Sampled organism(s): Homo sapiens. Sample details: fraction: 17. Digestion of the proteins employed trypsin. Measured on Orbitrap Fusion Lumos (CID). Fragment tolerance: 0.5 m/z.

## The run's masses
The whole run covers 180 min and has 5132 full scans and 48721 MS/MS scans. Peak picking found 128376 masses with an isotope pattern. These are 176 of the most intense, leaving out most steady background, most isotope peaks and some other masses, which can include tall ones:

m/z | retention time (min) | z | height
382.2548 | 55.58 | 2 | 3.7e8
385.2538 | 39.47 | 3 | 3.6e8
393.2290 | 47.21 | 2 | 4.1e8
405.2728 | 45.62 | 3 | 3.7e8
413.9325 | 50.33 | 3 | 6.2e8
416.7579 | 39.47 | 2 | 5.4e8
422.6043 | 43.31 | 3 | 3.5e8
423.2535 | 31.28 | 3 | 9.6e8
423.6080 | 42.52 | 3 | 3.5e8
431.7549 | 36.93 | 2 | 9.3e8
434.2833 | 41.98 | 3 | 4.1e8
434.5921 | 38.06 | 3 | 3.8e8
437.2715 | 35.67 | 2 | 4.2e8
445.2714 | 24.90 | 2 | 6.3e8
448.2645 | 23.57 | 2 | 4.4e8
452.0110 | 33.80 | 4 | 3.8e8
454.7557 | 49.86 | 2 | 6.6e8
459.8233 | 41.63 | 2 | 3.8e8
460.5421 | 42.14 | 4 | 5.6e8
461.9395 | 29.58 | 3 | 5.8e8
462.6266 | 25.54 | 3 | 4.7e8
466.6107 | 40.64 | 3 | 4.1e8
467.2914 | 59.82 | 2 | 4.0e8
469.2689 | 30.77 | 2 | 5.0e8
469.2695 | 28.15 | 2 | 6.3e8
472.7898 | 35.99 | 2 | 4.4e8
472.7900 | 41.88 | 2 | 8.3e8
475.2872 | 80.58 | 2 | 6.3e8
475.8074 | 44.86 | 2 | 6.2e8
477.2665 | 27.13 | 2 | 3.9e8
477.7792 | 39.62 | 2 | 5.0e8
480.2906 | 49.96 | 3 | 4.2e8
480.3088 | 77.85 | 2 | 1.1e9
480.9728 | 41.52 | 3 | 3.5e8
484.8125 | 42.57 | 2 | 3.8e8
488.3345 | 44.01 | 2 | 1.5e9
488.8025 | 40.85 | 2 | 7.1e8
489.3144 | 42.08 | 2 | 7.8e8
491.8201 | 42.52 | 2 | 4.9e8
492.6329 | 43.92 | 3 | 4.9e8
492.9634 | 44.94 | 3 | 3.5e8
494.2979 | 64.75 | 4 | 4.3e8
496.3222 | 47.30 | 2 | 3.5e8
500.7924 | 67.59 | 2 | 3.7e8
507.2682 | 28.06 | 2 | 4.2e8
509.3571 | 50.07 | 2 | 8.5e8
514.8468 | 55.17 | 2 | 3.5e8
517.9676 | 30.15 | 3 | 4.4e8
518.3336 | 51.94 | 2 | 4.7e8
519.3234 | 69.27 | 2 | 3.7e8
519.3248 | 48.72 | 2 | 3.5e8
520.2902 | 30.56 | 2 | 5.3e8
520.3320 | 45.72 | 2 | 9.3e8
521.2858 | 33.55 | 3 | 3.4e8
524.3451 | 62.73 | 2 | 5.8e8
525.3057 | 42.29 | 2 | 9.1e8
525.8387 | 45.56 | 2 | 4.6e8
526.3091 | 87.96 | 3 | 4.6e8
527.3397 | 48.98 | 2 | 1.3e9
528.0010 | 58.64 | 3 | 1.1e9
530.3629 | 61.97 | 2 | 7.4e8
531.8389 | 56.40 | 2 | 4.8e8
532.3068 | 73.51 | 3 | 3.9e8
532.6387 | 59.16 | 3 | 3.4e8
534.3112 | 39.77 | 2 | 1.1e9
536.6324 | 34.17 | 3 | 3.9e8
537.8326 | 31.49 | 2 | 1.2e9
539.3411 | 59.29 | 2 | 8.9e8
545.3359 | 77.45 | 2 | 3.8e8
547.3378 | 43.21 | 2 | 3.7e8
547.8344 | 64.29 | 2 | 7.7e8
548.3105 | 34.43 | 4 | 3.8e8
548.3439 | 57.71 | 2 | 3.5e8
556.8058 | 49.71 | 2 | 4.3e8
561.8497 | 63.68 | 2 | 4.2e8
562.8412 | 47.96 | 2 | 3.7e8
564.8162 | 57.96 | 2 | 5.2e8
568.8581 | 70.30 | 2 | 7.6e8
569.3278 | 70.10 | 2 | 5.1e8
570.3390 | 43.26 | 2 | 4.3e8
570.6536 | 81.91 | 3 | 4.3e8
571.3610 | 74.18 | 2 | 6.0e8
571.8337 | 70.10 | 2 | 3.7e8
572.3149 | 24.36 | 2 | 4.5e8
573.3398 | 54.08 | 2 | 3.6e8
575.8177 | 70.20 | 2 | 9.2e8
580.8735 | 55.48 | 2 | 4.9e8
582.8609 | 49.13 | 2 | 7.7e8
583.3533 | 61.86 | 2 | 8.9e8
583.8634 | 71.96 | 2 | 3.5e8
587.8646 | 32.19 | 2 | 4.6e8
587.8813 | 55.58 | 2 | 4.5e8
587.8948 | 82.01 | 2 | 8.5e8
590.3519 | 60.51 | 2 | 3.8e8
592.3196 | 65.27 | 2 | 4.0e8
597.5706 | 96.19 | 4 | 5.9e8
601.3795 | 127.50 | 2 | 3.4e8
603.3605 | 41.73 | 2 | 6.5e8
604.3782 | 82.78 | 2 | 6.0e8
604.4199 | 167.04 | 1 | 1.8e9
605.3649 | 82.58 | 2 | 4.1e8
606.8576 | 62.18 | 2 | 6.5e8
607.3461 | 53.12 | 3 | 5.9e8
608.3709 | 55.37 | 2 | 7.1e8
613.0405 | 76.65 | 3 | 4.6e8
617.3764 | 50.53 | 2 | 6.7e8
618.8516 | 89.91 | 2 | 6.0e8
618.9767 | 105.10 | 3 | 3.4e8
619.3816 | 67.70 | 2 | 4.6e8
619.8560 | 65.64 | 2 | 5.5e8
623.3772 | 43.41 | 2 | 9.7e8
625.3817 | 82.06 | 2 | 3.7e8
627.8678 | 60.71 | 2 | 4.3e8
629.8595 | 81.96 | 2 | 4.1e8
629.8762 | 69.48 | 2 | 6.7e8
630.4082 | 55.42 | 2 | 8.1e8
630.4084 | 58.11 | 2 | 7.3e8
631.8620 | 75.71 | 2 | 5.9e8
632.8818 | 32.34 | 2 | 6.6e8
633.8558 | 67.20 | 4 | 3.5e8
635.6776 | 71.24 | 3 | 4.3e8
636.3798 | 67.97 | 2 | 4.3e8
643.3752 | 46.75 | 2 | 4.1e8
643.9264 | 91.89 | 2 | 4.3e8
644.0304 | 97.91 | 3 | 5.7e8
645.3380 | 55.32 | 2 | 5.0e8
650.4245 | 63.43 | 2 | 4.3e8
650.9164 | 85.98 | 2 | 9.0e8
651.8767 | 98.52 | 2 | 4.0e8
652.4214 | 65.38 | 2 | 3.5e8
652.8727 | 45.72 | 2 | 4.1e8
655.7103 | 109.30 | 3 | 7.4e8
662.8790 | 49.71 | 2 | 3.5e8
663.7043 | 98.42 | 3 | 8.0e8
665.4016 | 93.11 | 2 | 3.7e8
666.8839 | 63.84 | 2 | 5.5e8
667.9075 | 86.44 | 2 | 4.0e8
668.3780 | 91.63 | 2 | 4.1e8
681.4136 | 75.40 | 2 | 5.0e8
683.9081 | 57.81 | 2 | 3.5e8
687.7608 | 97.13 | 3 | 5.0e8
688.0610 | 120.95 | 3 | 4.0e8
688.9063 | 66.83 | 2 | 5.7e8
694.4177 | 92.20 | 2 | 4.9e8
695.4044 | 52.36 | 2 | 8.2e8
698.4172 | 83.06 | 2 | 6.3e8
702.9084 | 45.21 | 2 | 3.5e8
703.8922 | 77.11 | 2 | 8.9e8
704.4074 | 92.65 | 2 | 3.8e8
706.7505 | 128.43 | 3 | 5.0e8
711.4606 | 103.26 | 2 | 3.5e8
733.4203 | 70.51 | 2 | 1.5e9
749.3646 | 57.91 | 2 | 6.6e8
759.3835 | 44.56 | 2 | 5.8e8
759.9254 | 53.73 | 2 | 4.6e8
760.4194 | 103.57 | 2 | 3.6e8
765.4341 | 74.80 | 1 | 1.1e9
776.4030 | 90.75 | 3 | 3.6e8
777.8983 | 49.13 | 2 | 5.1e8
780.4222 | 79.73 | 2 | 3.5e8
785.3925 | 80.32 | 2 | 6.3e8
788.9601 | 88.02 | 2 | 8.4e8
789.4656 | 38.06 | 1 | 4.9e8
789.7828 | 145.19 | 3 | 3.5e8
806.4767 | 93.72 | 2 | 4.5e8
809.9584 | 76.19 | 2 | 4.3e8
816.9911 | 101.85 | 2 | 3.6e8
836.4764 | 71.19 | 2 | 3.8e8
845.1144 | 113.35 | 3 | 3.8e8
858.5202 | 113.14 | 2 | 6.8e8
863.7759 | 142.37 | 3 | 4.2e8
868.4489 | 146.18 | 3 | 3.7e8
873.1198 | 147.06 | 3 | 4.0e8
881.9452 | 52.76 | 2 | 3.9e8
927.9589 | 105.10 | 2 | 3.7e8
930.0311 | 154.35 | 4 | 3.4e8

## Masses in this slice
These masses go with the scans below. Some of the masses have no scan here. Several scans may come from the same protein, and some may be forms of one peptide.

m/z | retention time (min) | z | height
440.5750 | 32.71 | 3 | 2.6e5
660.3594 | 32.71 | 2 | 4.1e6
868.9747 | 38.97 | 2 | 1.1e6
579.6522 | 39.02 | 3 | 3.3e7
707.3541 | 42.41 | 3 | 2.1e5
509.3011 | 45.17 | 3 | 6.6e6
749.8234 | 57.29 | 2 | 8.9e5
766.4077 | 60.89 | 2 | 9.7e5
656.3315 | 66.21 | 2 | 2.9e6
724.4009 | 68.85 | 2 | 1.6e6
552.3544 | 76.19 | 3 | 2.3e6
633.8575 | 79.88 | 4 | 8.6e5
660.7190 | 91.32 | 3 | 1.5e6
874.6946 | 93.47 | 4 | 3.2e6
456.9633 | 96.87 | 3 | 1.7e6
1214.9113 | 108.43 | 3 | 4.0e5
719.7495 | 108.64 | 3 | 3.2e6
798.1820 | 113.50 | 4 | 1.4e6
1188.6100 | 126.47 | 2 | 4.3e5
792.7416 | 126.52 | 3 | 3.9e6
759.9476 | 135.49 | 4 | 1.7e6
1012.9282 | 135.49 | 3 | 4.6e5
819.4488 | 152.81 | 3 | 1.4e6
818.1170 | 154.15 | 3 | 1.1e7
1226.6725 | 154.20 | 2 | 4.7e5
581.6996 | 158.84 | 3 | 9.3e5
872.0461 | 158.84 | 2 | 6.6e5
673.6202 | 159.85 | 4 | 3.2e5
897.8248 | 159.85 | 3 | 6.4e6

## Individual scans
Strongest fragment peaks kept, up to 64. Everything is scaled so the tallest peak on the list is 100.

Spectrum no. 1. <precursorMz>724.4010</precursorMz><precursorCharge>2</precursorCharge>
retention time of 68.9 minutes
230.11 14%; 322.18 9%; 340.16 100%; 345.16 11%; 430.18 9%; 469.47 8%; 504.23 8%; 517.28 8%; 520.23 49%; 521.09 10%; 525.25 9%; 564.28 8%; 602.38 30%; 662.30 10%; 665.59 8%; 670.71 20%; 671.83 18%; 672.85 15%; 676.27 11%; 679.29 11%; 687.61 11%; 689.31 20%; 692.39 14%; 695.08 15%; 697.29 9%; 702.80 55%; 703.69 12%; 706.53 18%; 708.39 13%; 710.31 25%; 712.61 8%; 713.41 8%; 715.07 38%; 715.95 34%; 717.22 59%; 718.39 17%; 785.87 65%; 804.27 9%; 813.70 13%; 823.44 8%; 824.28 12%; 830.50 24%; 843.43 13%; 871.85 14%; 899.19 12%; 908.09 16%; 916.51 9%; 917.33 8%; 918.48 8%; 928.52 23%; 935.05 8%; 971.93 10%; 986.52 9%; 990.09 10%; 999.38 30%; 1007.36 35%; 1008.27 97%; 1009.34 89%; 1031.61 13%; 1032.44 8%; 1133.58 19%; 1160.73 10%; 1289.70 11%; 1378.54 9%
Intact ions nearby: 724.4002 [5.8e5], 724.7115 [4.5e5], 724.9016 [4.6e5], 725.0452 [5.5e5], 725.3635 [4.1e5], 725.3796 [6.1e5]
Matches:
  (tmt)-SISSVNVDELR: 90%
Protein: Centrosome and spindle pole-associated protein 1 (CSPP1, Q1MSJ5)
Ion assignments: 430.18 b(2) | 517.28 b(3) | 715.07 precursor-18^2 | 916.51 b(7) | 1031.61 b(8) | 1032.44 b(8)+i | 1160.73 b(9)

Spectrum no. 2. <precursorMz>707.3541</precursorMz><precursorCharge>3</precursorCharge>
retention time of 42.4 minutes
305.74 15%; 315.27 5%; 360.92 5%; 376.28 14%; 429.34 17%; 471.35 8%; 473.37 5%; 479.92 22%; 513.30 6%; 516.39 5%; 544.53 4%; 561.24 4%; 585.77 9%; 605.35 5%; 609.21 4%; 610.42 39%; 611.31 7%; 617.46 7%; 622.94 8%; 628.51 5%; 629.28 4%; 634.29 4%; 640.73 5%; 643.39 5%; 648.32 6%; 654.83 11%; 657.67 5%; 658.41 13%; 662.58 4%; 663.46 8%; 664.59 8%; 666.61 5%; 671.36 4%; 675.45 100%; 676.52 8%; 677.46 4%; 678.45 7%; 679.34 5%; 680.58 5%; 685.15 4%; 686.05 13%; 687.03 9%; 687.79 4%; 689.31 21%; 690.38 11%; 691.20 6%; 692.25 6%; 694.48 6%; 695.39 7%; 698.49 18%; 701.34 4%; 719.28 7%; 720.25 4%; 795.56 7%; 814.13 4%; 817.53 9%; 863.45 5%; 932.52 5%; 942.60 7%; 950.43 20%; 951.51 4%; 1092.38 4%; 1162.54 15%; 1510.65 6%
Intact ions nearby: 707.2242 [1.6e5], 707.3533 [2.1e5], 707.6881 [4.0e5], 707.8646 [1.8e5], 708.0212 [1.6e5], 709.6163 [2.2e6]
Matches:
  (tmt)-ADMTASGSPDYGQPHK(tmt): 99%
Protein: Friend leukemia integration 1 transcription factor (FLI1, Q01543)
Ion assignments: 305.74 y(3)^2 | 376.28 y(1) | 479.92 y(6)^2 | 513.30 y(2) | 585.77 y(8)^2 | 610.42 y(3) | 611.31 y(3)+i | 648.32 b(4) | 663.46 b(11)^2 | 719.28 b(5) | 720.25 b(5)+i | 863.45 b(7) | 932.52 b(8)-18 | 950.43 b(8) | 951.51 b(8)+i | 1162.54 b(10) | 1510.65 b(13)

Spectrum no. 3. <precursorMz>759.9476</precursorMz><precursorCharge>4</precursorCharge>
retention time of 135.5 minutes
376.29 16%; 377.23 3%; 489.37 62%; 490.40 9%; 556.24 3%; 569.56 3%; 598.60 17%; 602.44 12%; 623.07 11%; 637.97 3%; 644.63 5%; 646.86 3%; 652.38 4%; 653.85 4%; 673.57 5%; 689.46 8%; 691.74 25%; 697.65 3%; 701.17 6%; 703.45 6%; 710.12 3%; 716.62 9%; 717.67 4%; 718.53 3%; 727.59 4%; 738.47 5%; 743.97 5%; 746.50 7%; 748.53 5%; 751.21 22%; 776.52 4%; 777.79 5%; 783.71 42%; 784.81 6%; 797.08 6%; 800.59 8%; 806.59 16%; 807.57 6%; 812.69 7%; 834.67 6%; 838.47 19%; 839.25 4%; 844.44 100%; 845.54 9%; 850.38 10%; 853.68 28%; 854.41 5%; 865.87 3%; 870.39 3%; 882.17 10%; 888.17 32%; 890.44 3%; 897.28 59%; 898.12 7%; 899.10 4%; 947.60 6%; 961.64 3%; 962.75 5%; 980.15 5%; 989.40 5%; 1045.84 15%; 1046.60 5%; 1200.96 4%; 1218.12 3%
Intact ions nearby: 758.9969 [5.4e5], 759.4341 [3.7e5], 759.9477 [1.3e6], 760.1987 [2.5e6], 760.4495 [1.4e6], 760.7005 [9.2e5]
Matches:
  (tmt)-K(tmt)PAFNLSAFGTLSPSLGNSSILK(tmt): 99%
Protein: Nuclear pore complex protein Nup153 (NUP153, P49790)
Ion assignments: 376.29 y(1) | 377.23 y(1)+i | 489.37 y(2) | 490.40 y(2)+i | 602.44 y(3) | 623.07 y(10)^2 | 689.46 y(4) | 727.59 a(3) | 738.47 b(3)-17 | 776.52 y(5) | 797.08 b(11)^2 | 844.44 b(12)-18^2 | 853.68 b(12)^2 | 888.17 b(13)-18^2 | 890.44 y(6) | 897.28 b(13)^2 | 947.60 y(7) | 1045.84 b(16)^2

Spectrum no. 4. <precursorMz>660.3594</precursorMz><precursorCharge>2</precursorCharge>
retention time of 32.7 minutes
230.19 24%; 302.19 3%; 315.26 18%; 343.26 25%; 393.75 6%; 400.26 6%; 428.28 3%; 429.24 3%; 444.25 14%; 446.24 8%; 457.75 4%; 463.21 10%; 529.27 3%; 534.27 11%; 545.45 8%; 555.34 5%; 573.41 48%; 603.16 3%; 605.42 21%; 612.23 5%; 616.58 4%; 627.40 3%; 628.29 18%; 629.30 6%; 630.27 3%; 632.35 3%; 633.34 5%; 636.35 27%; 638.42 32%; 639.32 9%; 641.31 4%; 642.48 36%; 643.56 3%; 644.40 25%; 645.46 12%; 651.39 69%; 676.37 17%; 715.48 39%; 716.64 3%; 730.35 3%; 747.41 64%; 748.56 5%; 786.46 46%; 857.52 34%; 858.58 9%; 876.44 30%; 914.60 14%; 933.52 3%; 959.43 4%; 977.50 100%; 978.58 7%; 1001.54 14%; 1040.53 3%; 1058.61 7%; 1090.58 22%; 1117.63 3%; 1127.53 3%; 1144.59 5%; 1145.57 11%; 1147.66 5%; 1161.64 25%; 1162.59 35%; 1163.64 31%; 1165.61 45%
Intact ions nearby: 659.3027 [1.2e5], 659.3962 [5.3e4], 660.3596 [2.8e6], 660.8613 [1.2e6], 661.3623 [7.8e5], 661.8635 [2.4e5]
Matches:
  (tmt)-LTEAAAAGSGSR: 99%
Protein: Very-long-chain (3R)-3-hydroxyacyl-CoA dehydratase 1 (HACD1, B0YJ81)
Ion assignments: 302.19 y(3)-17 | 315.26 a(1) | 343.26 b(1) | 444.25 b(2) | 446.24 y(5)-17 | 463.21 y(5) | 534.27 y(6) | 545.45 a(3) | 555.34 b(3)-18 | 573.41 b(3) | 605.42 y(7) | 627.40 b(4)-17 | 644.40 b(4) | 645.46 b(4)+i | 651.39 precursor-18^2 | 676.37 y(8) | 715.48 b(5) | 716.64 b(5)+i | 730.35 y(9)-17 | 747.41 y(9) | 748.56 y(9)+i | 786.46 b(6) | 857.52 b(7) | 858.58 b(7)+i | 876.44 y(10) | 914.60 b(8) | 959.43 y(11)-18 | 977.50 y(11) | 978.58 y(11)+i | 1001.54 b(9) | 1040.53 b(10)-18 | 1058.61 b(10) | 1117.63 a(11) | 1127.53 b(11)-18 | 1145.57 b(11)

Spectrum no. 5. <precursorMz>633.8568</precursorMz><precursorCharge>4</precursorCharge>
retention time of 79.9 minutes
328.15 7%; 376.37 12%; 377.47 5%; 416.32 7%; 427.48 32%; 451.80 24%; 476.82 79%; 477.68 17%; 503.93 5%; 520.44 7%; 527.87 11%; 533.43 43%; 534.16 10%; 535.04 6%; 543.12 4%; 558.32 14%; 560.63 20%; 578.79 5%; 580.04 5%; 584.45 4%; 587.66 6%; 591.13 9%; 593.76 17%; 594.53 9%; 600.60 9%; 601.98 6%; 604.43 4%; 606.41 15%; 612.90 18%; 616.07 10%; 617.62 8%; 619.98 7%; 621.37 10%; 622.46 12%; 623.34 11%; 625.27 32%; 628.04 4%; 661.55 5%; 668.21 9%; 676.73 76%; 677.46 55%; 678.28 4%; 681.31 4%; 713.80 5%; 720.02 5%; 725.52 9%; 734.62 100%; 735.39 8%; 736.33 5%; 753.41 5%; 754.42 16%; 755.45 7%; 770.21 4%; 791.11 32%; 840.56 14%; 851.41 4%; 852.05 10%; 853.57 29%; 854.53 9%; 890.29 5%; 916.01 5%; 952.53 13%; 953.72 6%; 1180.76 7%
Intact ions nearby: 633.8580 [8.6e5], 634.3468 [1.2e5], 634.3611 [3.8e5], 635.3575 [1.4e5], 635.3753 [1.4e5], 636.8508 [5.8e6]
Matches:
  (tmt)-QAEPVVVLDPVSTHEPQTK(tmt): 99%
Protein: Shootin-1 (SHTN1, A0MZ66)
Ion assignments: 376.37 y(1) | 416.32 y(5)^2 | 427.48 b(6)^2 | 451.80 y(10)^3 | 476.82 b(7)^2 | 527.87 y(12)^3 | 533.43 b(8)^2 | 558.32 b(3) | 591.13 b(9)^2 | 593.76 y(14)^3 | 676.73 y(10)^2 | 725.52 y(11)-18^2 | 734.62 y(11)^2 | 754.42 b(5) | 755.45 b(5)+i | 791.11 y(12)^2 | 840.56 y(13)^2 | 851.41 b(14)^2 | 853.57 b(6) | 854.53 b(6)+i | 890.29 y(14)^2 | 916.01 b(15)^2 | 952.53 b(7) | 953.72 b(7)+i | 1180.76 b(9)

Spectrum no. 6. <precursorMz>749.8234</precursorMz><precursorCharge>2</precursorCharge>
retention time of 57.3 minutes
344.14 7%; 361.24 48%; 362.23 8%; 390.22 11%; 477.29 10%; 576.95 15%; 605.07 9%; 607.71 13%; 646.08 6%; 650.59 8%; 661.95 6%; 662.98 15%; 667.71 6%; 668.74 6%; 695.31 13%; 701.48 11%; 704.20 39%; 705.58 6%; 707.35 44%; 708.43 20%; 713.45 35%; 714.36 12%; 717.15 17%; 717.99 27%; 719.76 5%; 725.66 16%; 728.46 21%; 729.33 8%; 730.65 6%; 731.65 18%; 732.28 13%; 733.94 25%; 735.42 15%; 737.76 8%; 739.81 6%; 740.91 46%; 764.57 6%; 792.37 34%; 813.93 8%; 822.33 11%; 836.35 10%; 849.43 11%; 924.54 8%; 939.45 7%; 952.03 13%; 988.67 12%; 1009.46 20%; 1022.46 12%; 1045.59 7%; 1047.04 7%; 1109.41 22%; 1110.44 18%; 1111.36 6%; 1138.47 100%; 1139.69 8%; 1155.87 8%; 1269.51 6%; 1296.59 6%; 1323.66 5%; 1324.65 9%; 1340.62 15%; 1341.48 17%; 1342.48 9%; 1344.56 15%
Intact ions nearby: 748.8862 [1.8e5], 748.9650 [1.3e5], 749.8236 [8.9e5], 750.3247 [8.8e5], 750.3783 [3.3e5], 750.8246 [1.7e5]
Matches:
  (tmt)-C(cam)SWEGC(cam)EWR: 99%
Protein: Krueppel-like factor 6 (KLF6, Q99612) (or a close relative)
Ion assignments: 344.14 y(2)-17 | 361.24 y(2) | 390.22 b(1) | 477.29 b(2) | 707.35 y(5) | 708.43 y(5)+i | 740.91 precursor-18^2 | 792.37 b(4) | 836.35 y(6) | 849.43 b(5) | 1009.46 b(6) | 1022.46 y(7) | 1109.41 y(8) | 1110.44 y(8)+i | 1138.47 b(7) | 1296.59 a(8) | 1324.65 b(8)

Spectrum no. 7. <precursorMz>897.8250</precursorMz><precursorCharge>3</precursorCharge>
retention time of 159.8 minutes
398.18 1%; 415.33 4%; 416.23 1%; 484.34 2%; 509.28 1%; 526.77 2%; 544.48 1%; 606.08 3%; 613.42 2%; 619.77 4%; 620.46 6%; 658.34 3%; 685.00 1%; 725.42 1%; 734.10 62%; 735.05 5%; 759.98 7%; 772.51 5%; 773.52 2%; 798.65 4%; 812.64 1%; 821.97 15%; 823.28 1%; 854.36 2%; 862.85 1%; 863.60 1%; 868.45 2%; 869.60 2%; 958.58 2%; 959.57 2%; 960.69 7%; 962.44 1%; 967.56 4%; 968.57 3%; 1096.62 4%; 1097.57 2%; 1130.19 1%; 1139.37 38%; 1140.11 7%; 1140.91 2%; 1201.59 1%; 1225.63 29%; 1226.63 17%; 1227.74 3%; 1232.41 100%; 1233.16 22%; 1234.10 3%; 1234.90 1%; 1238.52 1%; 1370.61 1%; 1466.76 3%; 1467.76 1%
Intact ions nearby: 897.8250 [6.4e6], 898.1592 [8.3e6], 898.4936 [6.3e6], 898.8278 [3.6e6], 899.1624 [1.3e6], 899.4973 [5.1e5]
Matches:
  (tmt)-LWEPLVEEPPADQWK(tmt)WPI: 99%
Protein: NADH dehydrogenase [ubiquinone] 1 alpha subcomplex subunit 5 (NDUFA5, Q16718)
Ion assignments: 415.33 y(3) | 416.23 y(3)+i | 658.34 b(3) | 734.10 y(10)^2 | 772.51 y(4) | 773.52 y(4)+i | 798.65 y(11)^2 | 868.45 b(5) | 958.58 y(5) | 959.57 y(5)+i | 967.56 b(6) | 968.57 b(6)+i | 1096.62 b(7) | 1097.57 b(7)+i | 1139.37 b(15)^2 | 1225.63 b(8) | 1226.63 b(8)+i | 1232.41 b(16)^2 | 1466.76 y(10) | 1467.76 y(10)+i

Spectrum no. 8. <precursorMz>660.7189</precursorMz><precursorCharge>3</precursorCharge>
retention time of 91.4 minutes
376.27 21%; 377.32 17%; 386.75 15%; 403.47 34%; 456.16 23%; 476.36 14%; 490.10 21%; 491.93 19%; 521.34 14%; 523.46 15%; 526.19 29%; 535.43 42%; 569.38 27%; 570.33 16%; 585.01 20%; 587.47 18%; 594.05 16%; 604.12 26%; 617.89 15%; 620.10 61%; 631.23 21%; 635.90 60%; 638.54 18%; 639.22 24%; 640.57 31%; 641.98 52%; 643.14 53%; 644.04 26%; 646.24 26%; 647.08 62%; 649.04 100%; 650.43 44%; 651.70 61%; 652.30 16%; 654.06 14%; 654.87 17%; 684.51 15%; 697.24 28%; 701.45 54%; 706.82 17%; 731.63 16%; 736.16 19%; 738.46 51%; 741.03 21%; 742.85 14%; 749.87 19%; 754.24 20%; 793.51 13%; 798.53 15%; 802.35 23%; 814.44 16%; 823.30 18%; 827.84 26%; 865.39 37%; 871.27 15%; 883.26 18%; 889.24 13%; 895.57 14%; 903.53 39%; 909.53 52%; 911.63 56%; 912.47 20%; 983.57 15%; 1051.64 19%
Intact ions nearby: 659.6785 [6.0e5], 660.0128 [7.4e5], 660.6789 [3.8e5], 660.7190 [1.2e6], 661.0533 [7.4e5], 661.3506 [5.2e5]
Matches:
  (tmt)-RIPSIVSSPLNSPLDR: 99%
Protein: Nuclear pore complex protein Nup153 (NUP153, P49790)
Ion assignments: 403.47 y(3) | 535.43 b(8)^2 | 569.38 y(5)-18 | 587.47 y(5) | 640.57 b(10)^2 | 701.45 y(6) | 741.03 b(12)^2 | 814.44 y(7) | 895.57 b(6) | 903.53 b(15)^2 | 911.63 y(8) | 912.47 y(8)+i

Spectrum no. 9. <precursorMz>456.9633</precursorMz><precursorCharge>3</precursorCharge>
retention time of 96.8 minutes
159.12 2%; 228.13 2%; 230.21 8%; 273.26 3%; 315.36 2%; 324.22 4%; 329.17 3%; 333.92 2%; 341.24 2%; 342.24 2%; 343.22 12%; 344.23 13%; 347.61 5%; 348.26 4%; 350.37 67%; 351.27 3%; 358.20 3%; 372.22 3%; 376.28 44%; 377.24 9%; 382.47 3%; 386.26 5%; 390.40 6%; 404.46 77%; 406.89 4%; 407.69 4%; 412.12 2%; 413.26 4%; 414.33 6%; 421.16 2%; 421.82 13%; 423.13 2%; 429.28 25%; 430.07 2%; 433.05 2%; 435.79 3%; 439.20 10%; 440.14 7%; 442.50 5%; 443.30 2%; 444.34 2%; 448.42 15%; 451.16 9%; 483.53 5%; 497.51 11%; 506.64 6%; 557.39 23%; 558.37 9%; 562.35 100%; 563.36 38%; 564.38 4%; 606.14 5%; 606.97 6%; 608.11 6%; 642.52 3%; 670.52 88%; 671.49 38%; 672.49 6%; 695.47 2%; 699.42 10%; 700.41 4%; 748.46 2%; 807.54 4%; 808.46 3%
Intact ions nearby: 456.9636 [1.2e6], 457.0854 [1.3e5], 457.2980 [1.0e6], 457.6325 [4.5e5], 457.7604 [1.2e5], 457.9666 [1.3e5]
Matches:
  (tmt)-LTLIHWK(tmt): 99%
Protein: F-box/LRR-repeat protein 6 (FBXL6, Q8N531)
Ion assignments: 159.12 imm. W | 343.22 b(1) | 350.37 y(3)^2 | 376.28 y(1) | 377.24 y(1)+i | 404.46 b(5)^2 | 406.89 y(4)^2 | 451.16 precursor-18^3 | 497.51 b(6)^2 | 557.39 b(3) | 558.37 b(3)+i | 562.35 y(2) | 563.36 y(2)+i | 670.52 b(4) | 671.49 b(4)+i | 699.42 y(3) | 700.41 y(3)+i | 807.54 b(5) | 808.46 b(5)+i

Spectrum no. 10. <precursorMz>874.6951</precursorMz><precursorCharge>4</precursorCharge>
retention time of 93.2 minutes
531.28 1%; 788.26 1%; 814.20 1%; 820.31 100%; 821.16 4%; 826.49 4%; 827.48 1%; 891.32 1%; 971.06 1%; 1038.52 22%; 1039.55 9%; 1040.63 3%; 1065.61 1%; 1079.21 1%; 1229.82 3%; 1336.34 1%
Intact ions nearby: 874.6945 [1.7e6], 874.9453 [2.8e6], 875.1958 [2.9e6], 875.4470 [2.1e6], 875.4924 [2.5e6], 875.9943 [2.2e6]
Matches:
  (tmt)-EGAPIEPDPPVSHWK(tmt)PEAVQYYEDGAR: 60%
Protein: Serine/threonine-protein phosphatase PGAM5, mitochondrial (PGAM5, Q96HS1), if the peptide is right
Ion assignments: 820.31 y(19)^3 | 826.49 b(6) | 827.48 b(6)+i | 1038.52 b(8) | 1229.82 y(19)^2

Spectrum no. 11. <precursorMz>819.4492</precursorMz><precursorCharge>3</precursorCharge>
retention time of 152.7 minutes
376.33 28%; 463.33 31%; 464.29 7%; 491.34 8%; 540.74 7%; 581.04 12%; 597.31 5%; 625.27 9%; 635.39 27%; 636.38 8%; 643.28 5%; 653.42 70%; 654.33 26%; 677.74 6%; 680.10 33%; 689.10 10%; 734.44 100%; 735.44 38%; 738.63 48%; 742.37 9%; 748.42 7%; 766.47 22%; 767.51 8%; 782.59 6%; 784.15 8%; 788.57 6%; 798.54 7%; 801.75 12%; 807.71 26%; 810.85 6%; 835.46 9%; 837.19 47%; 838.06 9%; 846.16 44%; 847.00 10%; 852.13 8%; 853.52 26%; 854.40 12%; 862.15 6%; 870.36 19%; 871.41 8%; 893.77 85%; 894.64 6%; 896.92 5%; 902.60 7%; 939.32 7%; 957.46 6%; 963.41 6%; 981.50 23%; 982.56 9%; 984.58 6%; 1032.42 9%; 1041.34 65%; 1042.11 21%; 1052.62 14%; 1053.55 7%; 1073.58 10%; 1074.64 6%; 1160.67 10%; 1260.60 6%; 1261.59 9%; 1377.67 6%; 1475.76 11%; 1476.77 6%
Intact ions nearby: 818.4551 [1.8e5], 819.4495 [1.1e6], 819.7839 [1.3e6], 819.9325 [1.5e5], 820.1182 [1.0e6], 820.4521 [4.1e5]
Matches:
  (tmt)-EYLVPELSSEVQSLW(kyn)SK(tmt): 90%
Protein: Glutamyl-tRNA(Gln) amidotransferase subunit A, mitochondrial (QRSL1, Q9H0R6)
Ion assignments: 376.33 y(1) | 463.33 y(2) | 464.29 y(2)+i | 491.34 y(6)^2 | 540.74 y(7)^2 | 581.04 b(8)^2 | 635.39 b(3) | 653.42 y(3) | 654.33 y(3)+i | 680.10 b(10)-18^2 | 689.10 b(10)^2 | 734.44 b(4) | 735.44 b(4)+i | 738.63 b(11)^2 | 766.47 y(4) | 767.51 y(4)+i | 835.46 y(5)-18 | 837.19 b(13)-18^2 | 846.16 b(13)^2 | 853.52 y(5) | 854.40 y(5)+i | 862.15 y(13)^2 | 893.77 b(14)-18^2 | 981.50 y(6) | 982.56 y(6)+i | 1041.34 b(16)^2 | 1073.58 b(7) | 1074.64 b(7)+i | 1160.67 b(8) | 1475.76 b(11) | 1476.77 b(11)+i

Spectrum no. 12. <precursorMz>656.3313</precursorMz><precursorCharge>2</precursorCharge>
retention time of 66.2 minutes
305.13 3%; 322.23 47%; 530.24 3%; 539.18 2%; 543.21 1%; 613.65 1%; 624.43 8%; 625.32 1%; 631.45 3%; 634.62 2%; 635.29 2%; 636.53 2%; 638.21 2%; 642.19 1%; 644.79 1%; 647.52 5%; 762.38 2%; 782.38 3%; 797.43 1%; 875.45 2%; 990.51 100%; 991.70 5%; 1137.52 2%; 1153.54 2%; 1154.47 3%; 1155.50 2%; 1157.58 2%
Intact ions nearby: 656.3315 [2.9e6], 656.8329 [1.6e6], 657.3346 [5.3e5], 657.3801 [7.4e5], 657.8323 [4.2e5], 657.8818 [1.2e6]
Matches:
  (tmt)-GNETMLDFR: 99%
Protein: Transcription initiation factor TFIID subunit 5 (TAF5, Q15542)
Ion assignments: 305.13 y(2)-17 | 322.23 y(2) | 530.24 b(3) | 631.45 b(4) | 647.52 precursor-18^2 | 762.38 b(5) | 782.38 y(6) | 875.45 b(6) | 990.51 b(7) | 991.70 b(7)+i | 1137.52 b(8)

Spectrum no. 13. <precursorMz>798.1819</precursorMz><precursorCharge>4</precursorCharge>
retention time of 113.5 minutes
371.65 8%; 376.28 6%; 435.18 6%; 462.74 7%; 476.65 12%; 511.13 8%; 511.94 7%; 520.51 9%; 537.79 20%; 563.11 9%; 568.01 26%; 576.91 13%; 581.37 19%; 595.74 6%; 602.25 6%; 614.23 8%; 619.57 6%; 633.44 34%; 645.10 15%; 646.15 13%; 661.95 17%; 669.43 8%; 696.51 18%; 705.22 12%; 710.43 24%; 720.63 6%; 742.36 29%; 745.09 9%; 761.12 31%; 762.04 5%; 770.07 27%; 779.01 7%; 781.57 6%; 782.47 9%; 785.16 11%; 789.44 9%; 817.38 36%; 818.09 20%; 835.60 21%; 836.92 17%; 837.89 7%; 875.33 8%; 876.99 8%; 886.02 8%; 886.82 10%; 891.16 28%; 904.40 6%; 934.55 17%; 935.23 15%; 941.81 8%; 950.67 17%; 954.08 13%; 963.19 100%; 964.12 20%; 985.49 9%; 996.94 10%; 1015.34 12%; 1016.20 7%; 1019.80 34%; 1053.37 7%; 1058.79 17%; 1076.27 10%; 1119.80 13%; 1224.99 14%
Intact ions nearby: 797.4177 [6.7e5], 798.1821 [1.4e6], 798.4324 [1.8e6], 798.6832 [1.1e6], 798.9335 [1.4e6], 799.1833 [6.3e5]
Matches:
  (tmt)-C(cam)SHQPISLLGSFLTEESPDK(tmt)EK(tmt): 99%
Protein: Rho guanine nucleotide exchange factor 35 (ARHGEF35, A5YM69)
Ion assignments: 371.65 b(4)^2 | 376.28 y(1) | 476.65 b(6)^2 | 520.51 b(7)^2 | 537.79 y(5)^2 | 576.91 b(8)^2 | 581.37 y(6)^2 | 614.23 b(3) | 633.44 b(9)^2 | 661.95 b(10)^2 | 696.51 b(11)-18^2 | 710.43 y(8)^2 | 742.36 b(4) | 761.12 y(9)^2 | 770.07 b(12)-18^2 | 779.01 b(12)^2 | 835.60 b(13)^2 | 876.99 b(14)-18^2 | 886.02 b(14)^2 | 891.16 y(11)^2 | 950.67 b(15)^2 | 963.19 y(13)^2 | 1015.34 b(16)^2 | 1019.80 y(14)^2 | 1058.79 b(17)^2 | 1076.27 y(15)^2 | 1119.80 y(16)^2 | 1224.99 y(18)^2

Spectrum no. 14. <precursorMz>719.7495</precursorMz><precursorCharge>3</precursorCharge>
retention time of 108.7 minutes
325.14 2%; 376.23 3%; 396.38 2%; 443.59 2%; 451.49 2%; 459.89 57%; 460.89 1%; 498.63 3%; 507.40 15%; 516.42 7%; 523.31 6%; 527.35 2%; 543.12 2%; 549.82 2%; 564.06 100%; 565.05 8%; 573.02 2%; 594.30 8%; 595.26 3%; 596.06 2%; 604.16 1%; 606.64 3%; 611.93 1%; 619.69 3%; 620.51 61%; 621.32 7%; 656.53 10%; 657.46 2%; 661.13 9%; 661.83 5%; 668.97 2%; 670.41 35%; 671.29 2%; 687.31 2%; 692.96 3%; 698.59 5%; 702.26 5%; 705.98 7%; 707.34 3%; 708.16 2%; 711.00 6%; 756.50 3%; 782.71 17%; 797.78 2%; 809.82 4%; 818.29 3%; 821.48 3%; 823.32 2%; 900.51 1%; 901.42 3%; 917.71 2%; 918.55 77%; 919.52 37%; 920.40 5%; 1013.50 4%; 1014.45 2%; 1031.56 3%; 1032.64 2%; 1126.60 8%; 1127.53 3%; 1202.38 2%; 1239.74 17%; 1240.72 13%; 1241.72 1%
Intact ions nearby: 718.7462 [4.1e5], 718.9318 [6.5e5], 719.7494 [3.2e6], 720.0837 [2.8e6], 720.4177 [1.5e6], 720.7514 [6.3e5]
Matches:
  (tmt)-SPLTQEQLIPNLAM(ox)K(tmt): 99%
Protein: E3 ubiquitin-protein ligase CHIP (STUB1, Q9UNE7)
Ion assignments: 376.23 y(1) | 459.89 y(6)^2 | 507.40 b(7)^2 | 516.42 y(7)^2 | 523.31 y(2) | 527.35 b(3) | 564.06 b(8)^2 | 594.30 y(3) | 595.26 y(3)+i | 620.51 b(9)^2 | 707.34 y(4) | 782.71 b(12)^2 | 821.48 y(5) | 918.55 y(6) | 919.52 y(6)+i | 1013.50 b(7) | 1014.45 b(7)+i | 1031.56 y(7) | 1032.64 y(7)+i | 1126.60 b(8) | 1127.53 b(8)+i | 1239.74 b(9) | 1240.72 b(9)+i

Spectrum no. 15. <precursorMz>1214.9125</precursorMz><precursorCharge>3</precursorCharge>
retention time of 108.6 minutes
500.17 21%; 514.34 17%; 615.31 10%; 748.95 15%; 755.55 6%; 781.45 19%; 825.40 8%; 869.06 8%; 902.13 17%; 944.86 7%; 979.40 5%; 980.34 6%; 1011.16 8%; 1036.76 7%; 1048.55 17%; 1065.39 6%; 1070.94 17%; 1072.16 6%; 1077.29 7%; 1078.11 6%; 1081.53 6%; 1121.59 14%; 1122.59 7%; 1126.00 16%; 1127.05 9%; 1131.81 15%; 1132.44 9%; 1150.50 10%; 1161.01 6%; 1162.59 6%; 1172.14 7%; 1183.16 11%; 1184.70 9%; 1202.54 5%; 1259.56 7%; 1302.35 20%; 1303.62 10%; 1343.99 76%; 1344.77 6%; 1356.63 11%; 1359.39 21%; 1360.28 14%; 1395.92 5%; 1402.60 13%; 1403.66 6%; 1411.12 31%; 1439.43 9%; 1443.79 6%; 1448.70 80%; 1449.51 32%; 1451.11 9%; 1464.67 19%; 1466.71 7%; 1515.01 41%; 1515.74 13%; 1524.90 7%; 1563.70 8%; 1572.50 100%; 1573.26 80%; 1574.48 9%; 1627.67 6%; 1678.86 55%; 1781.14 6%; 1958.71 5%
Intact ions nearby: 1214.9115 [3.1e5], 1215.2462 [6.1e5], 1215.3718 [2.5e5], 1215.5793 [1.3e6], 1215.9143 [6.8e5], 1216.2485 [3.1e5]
Matches:
  (tmt)-AVGEPMRPLAEEC(cam)C(cam)QLGLGLC(cam)DQVDDPDLR: 90%
Protein: Importin-4 (IPO4, Q8TEX9)
Ion assignments: 500.17 y(4) | 615.31 y(5) | 755.55 b(12)^2 | 979.40 b(15)^2 | 1131.81 y(19)^2 | 1162.59 b(9)-18 | 1343.99 b(22)^2 | 1402.60 y(12) | 1403.66 y(12)+i | 1515.01 b(25)^2 | 1515.74 y(13) | 1572.50 y(14) or b(26)^2

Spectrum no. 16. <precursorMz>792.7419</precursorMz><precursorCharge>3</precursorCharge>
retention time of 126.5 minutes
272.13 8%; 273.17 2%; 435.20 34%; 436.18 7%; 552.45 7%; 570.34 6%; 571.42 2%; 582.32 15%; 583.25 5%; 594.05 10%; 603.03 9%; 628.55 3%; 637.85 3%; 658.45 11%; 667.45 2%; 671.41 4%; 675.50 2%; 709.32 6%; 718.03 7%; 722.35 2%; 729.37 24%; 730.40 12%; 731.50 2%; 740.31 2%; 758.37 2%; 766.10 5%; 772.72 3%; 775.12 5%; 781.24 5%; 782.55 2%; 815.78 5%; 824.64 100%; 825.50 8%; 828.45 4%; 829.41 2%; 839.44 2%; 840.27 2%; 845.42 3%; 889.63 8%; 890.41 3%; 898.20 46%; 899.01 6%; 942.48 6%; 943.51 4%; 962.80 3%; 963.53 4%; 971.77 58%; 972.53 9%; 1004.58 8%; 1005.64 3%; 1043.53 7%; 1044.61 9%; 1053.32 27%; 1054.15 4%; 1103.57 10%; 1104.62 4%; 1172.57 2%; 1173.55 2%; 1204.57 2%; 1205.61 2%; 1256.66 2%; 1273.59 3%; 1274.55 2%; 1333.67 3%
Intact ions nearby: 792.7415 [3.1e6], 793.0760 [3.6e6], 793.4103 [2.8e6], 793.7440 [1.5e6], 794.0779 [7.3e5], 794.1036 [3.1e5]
Matches:
  (tmt)-QLVTSMDVTETNVFFYPR: 99%
Protein: Protein transport protein Sec24C (SEC24C, P53992)
Ion assignments: 272.13 y(2) | 435.20 y(3) | 436.18 y(3)+i | 570.34 b(3) | 571.42 b(3)+i | 582.32 y(4) | 583.25 y(4)+i | 594.05 b(9)-18^2 | 603.03 b(9)^2 | 658.45 b(10)-18^2 | 671.41 b(4) | 718.03 b(11)^2 | 729.37 y(5) | 730.40 y(5)+i | 775.12 b(12)^2 | 824.64 b(13)^2 | 828.45 y(6) | 829.41 y(6)+i | 898.20 b(14)^2 | 942.48 y(7) | 943.51 y(7)+i | 971.77 b(15)^2 | 1004.58 b(7) | 1005.64 b(7)+i | 1043.53 y(8) | 1053.32 b(16)^2 | 1103.57 b(8) | 1104.62 b(8)+i | 1172.57 y(9) | 1204.57 b(9) | 1205.61 b(9)+i | 1273.59 y(10) | 1274.55 y(10)+i | 1333.67 b(10)

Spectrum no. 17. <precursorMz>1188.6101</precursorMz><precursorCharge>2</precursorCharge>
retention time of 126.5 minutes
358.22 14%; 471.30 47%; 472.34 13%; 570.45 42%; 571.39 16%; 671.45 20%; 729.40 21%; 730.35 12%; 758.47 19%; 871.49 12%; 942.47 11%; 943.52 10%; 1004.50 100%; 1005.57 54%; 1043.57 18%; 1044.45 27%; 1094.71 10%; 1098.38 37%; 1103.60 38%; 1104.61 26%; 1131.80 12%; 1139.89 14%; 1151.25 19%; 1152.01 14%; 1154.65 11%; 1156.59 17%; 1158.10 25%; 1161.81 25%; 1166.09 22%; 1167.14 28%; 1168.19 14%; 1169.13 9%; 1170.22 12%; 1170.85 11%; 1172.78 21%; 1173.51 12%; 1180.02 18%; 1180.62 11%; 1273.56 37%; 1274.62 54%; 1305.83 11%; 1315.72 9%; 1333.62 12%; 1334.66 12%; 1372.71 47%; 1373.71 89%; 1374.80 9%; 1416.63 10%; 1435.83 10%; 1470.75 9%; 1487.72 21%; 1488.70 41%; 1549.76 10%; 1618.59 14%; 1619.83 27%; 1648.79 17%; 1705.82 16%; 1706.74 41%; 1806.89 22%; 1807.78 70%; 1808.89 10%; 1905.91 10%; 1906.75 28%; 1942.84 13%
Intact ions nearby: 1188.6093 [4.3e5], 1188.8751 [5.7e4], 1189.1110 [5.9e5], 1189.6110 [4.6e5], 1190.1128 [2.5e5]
Same neutral mass as scan 16, in a different charge state and at about the same time. The peaks in common include that scan's b(4), b(7), b(8), b(10), y(5), y(7), y(8) and y(10).
Matches:
  (tmt)-QLVTSMDVTETNVFFYPR: 99%
Protein: Protein transport protein Sec24C (SEC24C, P53992)
Ion assignments: 358.22 b(1) | 471.30 b(2) | 472.34 b(2)+i | 570.45 b(3) | 571.39 b(3)+i | 671.45 b(4) | 729.40 y(5) | 730.35 y(5)+i | 758.47 b(5) | 871.49 b(6)-18 | 942.47 y(7) | 1004.50 b(7) | 1005.57 b(7)+i | 1043.57 y(8) | 1103.60 b(8) | 1104.61 b(8)+i | 1154.65 y(9)-18 | 1273.56 y(10) | 1315.72 b(10)-18 | 1333.62 b(10) | 1334.66 b(10)+i | 1372.71 y(11) | 1470.75 y(12)-17 | 1487.72 y(12) | 1619.83 a(13) | 1705.82 y(14) | 1806.89 y(15) | 1905.91 y(16)

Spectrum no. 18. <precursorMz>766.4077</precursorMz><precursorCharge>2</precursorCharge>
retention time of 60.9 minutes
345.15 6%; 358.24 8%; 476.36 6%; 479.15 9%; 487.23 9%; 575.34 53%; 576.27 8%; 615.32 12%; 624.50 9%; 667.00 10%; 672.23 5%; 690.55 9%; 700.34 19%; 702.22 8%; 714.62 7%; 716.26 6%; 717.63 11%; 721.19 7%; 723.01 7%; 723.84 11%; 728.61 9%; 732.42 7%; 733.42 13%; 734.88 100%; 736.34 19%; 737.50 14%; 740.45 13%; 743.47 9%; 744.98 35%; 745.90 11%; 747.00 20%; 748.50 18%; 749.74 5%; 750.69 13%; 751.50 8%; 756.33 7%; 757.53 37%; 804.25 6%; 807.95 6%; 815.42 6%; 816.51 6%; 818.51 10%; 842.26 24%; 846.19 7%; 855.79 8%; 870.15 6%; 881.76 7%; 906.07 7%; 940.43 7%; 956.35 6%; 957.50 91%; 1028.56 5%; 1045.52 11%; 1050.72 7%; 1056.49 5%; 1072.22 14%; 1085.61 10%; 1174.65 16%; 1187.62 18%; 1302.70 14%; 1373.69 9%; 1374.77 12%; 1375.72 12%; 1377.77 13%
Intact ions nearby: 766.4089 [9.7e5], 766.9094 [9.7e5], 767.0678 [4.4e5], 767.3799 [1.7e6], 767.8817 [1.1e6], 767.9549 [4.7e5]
Matches:
  (tmt)-QEQVQDVMLGR: 99%
Protein: Rho guanine nucleotide exchange factor 35 (ARHGEF35, A5YM69) (or a close relative)
Ion assignments: 345.15 y(3) | 358.24 b(1) | 476.36 y(4) | 487.23 b(2) | 575.34 y(5) | 576.27 y(5)+i | 615.32 b(3) | 757.53 precursor-18^2 | 818.51 y(7) | 940.43 b(6)-17 | 957.50 b(6) | 1045.52 y(9) | 1056.49 b(7) | 1174.65 y(10) | 1187.62 b(8)

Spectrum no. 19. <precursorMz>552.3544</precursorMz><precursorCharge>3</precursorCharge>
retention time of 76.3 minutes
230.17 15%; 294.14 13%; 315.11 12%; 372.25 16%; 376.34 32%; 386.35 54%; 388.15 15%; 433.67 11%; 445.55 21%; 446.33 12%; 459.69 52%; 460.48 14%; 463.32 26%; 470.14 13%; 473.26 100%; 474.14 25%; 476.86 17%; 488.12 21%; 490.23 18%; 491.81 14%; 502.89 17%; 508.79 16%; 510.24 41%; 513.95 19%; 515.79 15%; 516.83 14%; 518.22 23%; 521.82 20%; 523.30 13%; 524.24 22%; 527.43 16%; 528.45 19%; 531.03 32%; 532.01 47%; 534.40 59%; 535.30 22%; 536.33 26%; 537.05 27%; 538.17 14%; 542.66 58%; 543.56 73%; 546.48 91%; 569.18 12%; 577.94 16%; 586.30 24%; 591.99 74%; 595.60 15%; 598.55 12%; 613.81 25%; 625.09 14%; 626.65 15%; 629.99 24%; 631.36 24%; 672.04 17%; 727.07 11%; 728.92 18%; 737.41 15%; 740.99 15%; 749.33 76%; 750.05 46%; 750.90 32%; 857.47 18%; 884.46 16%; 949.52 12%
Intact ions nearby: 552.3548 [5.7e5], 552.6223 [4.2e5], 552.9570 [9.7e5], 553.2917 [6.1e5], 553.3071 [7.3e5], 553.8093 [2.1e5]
Matches:
  (tmt)-K(tmt)ALFTYPK(tmt): 99%
Protein: Anaphase-promoting complex subunit 16 (ANAPC16, Q96DE5)
Ion assignments: 376.34 y(1) | 386.35 b(3)^2 | 459.69 b(4)^2 | 473.26 y(2) | 474.14 y(2)+i | 510.24 b(5)^2 | 546.48 precursor-18^3 | 591.99 b(6)^2 | 737.41 y(4) | 884.46 y(5)

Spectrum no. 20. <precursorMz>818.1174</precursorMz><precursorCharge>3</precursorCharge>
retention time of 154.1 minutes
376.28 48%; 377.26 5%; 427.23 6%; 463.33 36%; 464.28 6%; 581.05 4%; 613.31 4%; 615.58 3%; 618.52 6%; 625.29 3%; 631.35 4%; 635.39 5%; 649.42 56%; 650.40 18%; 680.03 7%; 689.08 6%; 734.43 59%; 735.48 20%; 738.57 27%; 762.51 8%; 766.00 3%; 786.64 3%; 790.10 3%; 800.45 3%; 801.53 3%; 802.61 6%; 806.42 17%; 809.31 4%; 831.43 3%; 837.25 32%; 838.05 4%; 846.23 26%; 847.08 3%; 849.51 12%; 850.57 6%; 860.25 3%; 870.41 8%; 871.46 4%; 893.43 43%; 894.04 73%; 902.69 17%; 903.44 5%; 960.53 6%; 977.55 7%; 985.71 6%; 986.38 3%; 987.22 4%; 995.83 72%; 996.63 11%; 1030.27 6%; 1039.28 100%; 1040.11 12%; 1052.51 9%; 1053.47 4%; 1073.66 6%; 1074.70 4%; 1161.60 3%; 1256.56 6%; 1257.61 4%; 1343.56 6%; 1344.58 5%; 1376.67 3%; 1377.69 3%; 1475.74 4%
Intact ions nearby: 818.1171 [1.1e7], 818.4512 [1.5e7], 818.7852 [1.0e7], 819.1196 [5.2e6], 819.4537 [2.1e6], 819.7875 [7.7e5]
Relative to scan 11, this peptide measures about 4.00 Da lighter. Shared peaks include scan 11's b(3), b(4), b(7), b(11), b(11)^2, b(13)^2, y(1) and y(2). Shifted by that mass, divided by the ion's charge: that scan's b(16)^2 to 1039.28, y(3) to 649.42, y(4) to 762.51, y(5) to 849.51, y(6) to 977.55.
Matches:
  (tmt)-EYLVPELSSEVQSLWSK(tmt): 99%
Protein: Glutamyl-tRNA(Gln) amidotransferase subunit A, mitochondrial (QRSL1, Q9H0R6)
Ion assignments: 376.28 y(1) | 377.26 y(1)+i | 463.33 y(2) | 464.28 y(2)+i | 631.35 y(3)-18 | 635.39 b(3) | 649.42 y(3) | 650.40 y(3)+i | 734.43 b(4) | 735.48 b(4)+i | 738.57 b(11)^2 | 762.51 y(4) | 837.25 b(13)-18^2 | 846.23 b(13)^2 | 849.51 y(5) | 850.57 y(5)+i | 893.43 b(14)-18^2 | 902.69 b(14)^2 | 977.55 y(6) | 995.83 b(15)^2 | 1039.28 b(16)^2 | 1073.66 b(7) | 1074.70 b(7)+i | 1376.67 b(10) | 1377.69 b(10)+i | 1475.74 b(11)

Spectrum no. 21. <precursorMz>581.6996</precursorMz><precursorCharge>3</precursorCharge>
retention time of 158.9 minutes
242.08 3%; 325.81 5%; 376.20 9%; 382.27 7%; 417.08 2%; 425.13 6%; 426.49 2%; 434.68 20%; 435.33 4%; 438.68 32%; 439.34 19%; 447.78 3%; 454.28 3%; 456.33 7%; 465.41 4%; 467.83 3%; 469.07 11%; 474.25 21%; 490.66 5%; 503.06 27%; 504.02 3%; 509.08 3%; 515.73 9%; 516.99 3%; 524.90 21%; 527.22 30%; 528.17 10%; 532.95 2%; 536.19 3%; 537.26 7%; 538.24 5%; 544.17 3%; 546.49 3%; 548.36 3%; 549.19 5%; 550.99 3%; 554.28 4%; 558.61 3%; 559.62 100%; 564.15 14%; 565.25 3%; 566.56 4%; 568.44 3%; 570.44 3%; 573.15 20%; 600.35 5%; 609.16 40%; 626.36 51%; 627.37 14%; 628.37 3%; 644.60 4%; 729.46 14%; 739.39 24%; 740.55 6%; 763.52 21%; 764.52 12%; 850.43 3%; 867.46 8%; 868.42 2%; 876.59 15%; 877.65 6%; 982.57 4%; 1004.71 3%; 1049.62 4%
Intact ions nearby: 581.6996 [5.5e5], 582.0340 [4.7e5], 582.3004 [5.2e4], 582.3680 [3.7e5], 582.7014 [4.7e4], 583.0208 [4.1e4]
Matches:
  (tmt)-LLPPLLQIVC(triox)K(tmt): 90%
Protein: Importin-4 (IPO4, Q8TEX9)
Ion assignments: 376.20 y(1) | 382.27 b(5)^2 | 434.68 y(5)^2 | 438.68 b(6)^2 | 456.33 b(2) | 503.06 b(7)^2 | 527.22 y(2) | 528.17 y(2)+i | 559.62 b(8)^2 | 609.16 b(9)^2 | 626.36 y(3) | 627.37 y(3)+i | 644.60 y(9)^2 | 739.39 y(4) | 740.55 y(4)+i | 763.52 b(5) | 764.52 b(5)+i | 850.43 y(5)-17 | 867.46 y(5) | 868.42 y(5)+i | 876.59 b(6) | 877.65 b(6)+i | 1004.71 b(7)

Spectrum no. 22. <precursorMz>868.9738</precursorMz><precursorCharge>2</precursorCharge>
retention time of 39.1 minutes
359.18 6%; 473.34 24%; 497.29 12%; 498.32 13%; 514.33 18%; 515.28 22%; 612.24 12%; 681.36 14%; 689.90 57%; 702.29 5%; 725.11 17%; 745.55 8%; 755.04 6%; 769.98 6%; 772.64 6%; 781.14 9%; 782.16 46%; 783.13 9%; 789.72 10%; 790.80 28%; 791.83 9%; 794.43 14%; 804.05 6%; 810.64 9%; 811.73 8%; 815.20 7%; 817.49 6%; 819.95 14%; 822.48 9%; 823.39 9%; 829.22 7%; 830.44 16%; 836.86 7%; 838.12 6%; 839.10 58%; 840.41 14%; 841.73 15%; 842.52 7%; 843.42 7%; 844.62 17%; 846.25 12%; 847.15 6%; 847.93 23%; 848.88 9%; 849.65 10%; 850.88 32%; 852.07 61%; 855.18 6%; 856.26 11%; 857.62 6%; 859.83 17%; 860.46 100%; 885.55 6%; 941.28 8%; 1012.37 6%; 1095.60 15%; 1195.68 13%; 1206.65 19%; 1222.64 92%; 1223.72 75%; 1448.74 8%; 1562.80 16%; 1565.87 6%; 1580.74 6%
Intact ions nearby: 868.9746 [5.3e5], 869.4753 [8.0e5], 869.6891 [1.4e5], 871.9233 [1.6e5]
Matches:
  (tmt)-ERPLC(cam)PLQPQNR: 99%
Protein: Clustered mitochondria protein homolog (CLUH, O75153)
Ion assignments: 359.18 b(1) | 497.29 b(2)-18 | 498.32 b(2)-17 | 514.33 y(4) | 515.28 b(2) | 689.90 y(11)^2 | 725.11 b(10)^2 | 782.16 b(11)^2 | 859.83 precursor-18^2 | 885.55 b(5) | 1012.37 y(8) | 1095.60 b(7) | 1195.68 a(8) | 1206.65 b(8)-17 | 1222.64 y(10) | 1448.74 b(10) | 1562.80 b(11)

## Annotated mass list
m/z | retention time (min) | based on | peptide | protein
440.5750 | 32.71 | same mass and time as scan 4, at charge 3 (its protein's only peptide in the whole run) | (tmt)-LTEAAAAGSGSR | HACD1 (rests on one peptide)
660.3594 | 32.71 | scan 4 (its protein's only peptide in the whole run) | (tmt)-LTEAAAAGSGSR | HACD1 (rests on one peptide)
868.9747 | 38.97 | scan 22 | (tmt)-ERPLC(cam)PLQPQNR | CLUH
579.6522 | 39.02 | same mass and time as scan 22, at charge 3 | (tmt)-ERPLC(cam)PLQPQNR | CLUH
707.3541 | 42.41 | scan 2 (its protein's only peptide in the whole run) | (tmt)-ADMTASGSPDYGQPHK(tmt) | FLI1 (rests on one peptide)
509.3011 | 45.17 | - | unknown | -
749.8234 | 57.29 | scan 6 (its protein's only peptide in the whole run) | (tmt)-C(cam)SWEGC(cam)EWR | KLF6 (or a close relative) (rests on one peptide)
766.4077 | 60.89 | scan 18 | (tmt)-QEQVQDVMLGR | ARHGEF35 (or a close relative)
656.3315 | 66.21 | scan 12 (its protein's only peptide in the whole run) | (tmt)-GNETMLDFR | TAF5 (rests on one peptide)
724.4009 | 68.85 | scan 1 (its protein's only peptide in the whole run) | (tmt)-SISSVNVDELR | CSPP1 (rests on one peptide)
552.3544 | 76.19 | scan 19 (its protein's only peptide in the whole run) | (tmt)-K(tmt)ALFTYPK(tmt) | ANAPC16 (rests on one peptide)
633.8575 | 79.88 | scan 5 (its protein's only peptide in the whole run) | (tmt)-QAEPVVVLDPVSTHEPQTK(tmt) | SHTN1 (rests on one peptide)
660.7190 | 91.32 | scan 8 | (tmt)-RIPSIVSSPLNSPLDR | NUP153
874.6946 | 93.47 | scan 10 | (tmt)-EGAPIEPDPPVSHWK(tmt)PEAVQYYEDGAR (uncertain) | PGAM5, if the peptide is right
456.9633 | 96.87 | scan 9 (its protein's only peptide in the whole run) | (tmt)-LTLIHWK(tmt) | FBXL6 (rests on one peptide)
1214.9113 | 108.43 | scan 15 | (tmt)-AVGEPMRPLAEEC(cam)C(cam)QLGLGLC(cam)DQVDDPDLR | IPO4
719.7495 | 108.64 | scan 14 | (tmt)-SPLTQEQLIPNLAM(ox)K(tmt) | STUB1
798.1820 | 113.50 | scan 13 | (tmt)-C(cam)SHQPISLLGSFLTEESPDK(tmt)EK(tmt) | ARHGEF35
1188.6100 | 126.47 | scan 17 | (tmt)-QLVTSMDVTETNVFFYPR | SEC24C
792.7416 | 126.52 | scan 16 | (tmt)-QLVTSMDVTETNVFFYPR | SEC24C
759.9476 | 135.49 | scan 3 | (tmt)-K(tmt)PAFNLSAFGTLSPSLGNSSILK(tmt) | NUP153
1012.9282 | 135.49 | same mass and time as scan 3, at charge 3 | (tmt)-K(tmt)PAFNLSAFGTLSPSLGNSSILK(tmt) | NUP153
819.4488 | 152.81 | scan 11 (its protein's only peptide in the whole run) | (tmt)-EYLVPELSSEVQSLW(kyn)SK(tmt) | QRSL1 (rests on one peptide)
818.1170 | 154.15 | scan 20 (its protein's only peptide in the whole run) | (tmt)-EYLVPELSSEVQSLWSK(tmt) | QRSL1 (rests on one peptide)
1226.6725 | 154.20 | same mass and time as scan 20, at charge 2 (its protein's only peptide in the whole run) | (tmt)-EYLVPELSSEVQSLWSK(tmt) | QRSL1 (rests on one peptide)
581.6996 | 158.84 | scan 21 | (tmt)-LLPPLLQIVC(triox)K(tmt) | IPO4
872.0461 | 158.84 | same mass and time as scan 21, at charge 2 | (tmt)-LLPPLLQIVC(triox)K(tmt) | IPO4
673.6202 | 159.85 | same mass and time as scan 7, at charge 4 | (tmt)-LWEPLVEEPPADQWK(tmt)WPI | NDUFA5
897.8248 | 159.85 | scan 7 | (tmt)-LWEPLVEEPPADQWK(tmt)WPI | NDUFA5

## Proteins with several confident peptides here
- Scans 3 and 8: 2 peptides of Nuclear pore complex protein Nup153 (NUP153, P49790). These scans cover residues 228-250 and 327-342 of its 1475 residues.
- Scans 13 and 18: 2 peptides of Rho guanine nucleotide exchange factor 35 (ARHGEF35, A5YM69). These scans cover residues 276-286 and 458-479 of its 484 residues. 1 of the peptides could also come from a close relative.
- Scans 15 and 21: 2 peptides of Importin-4 (IPO4, Q8TEX9). These scans cover residues 391-401 and 554-583 of its 1081 residues.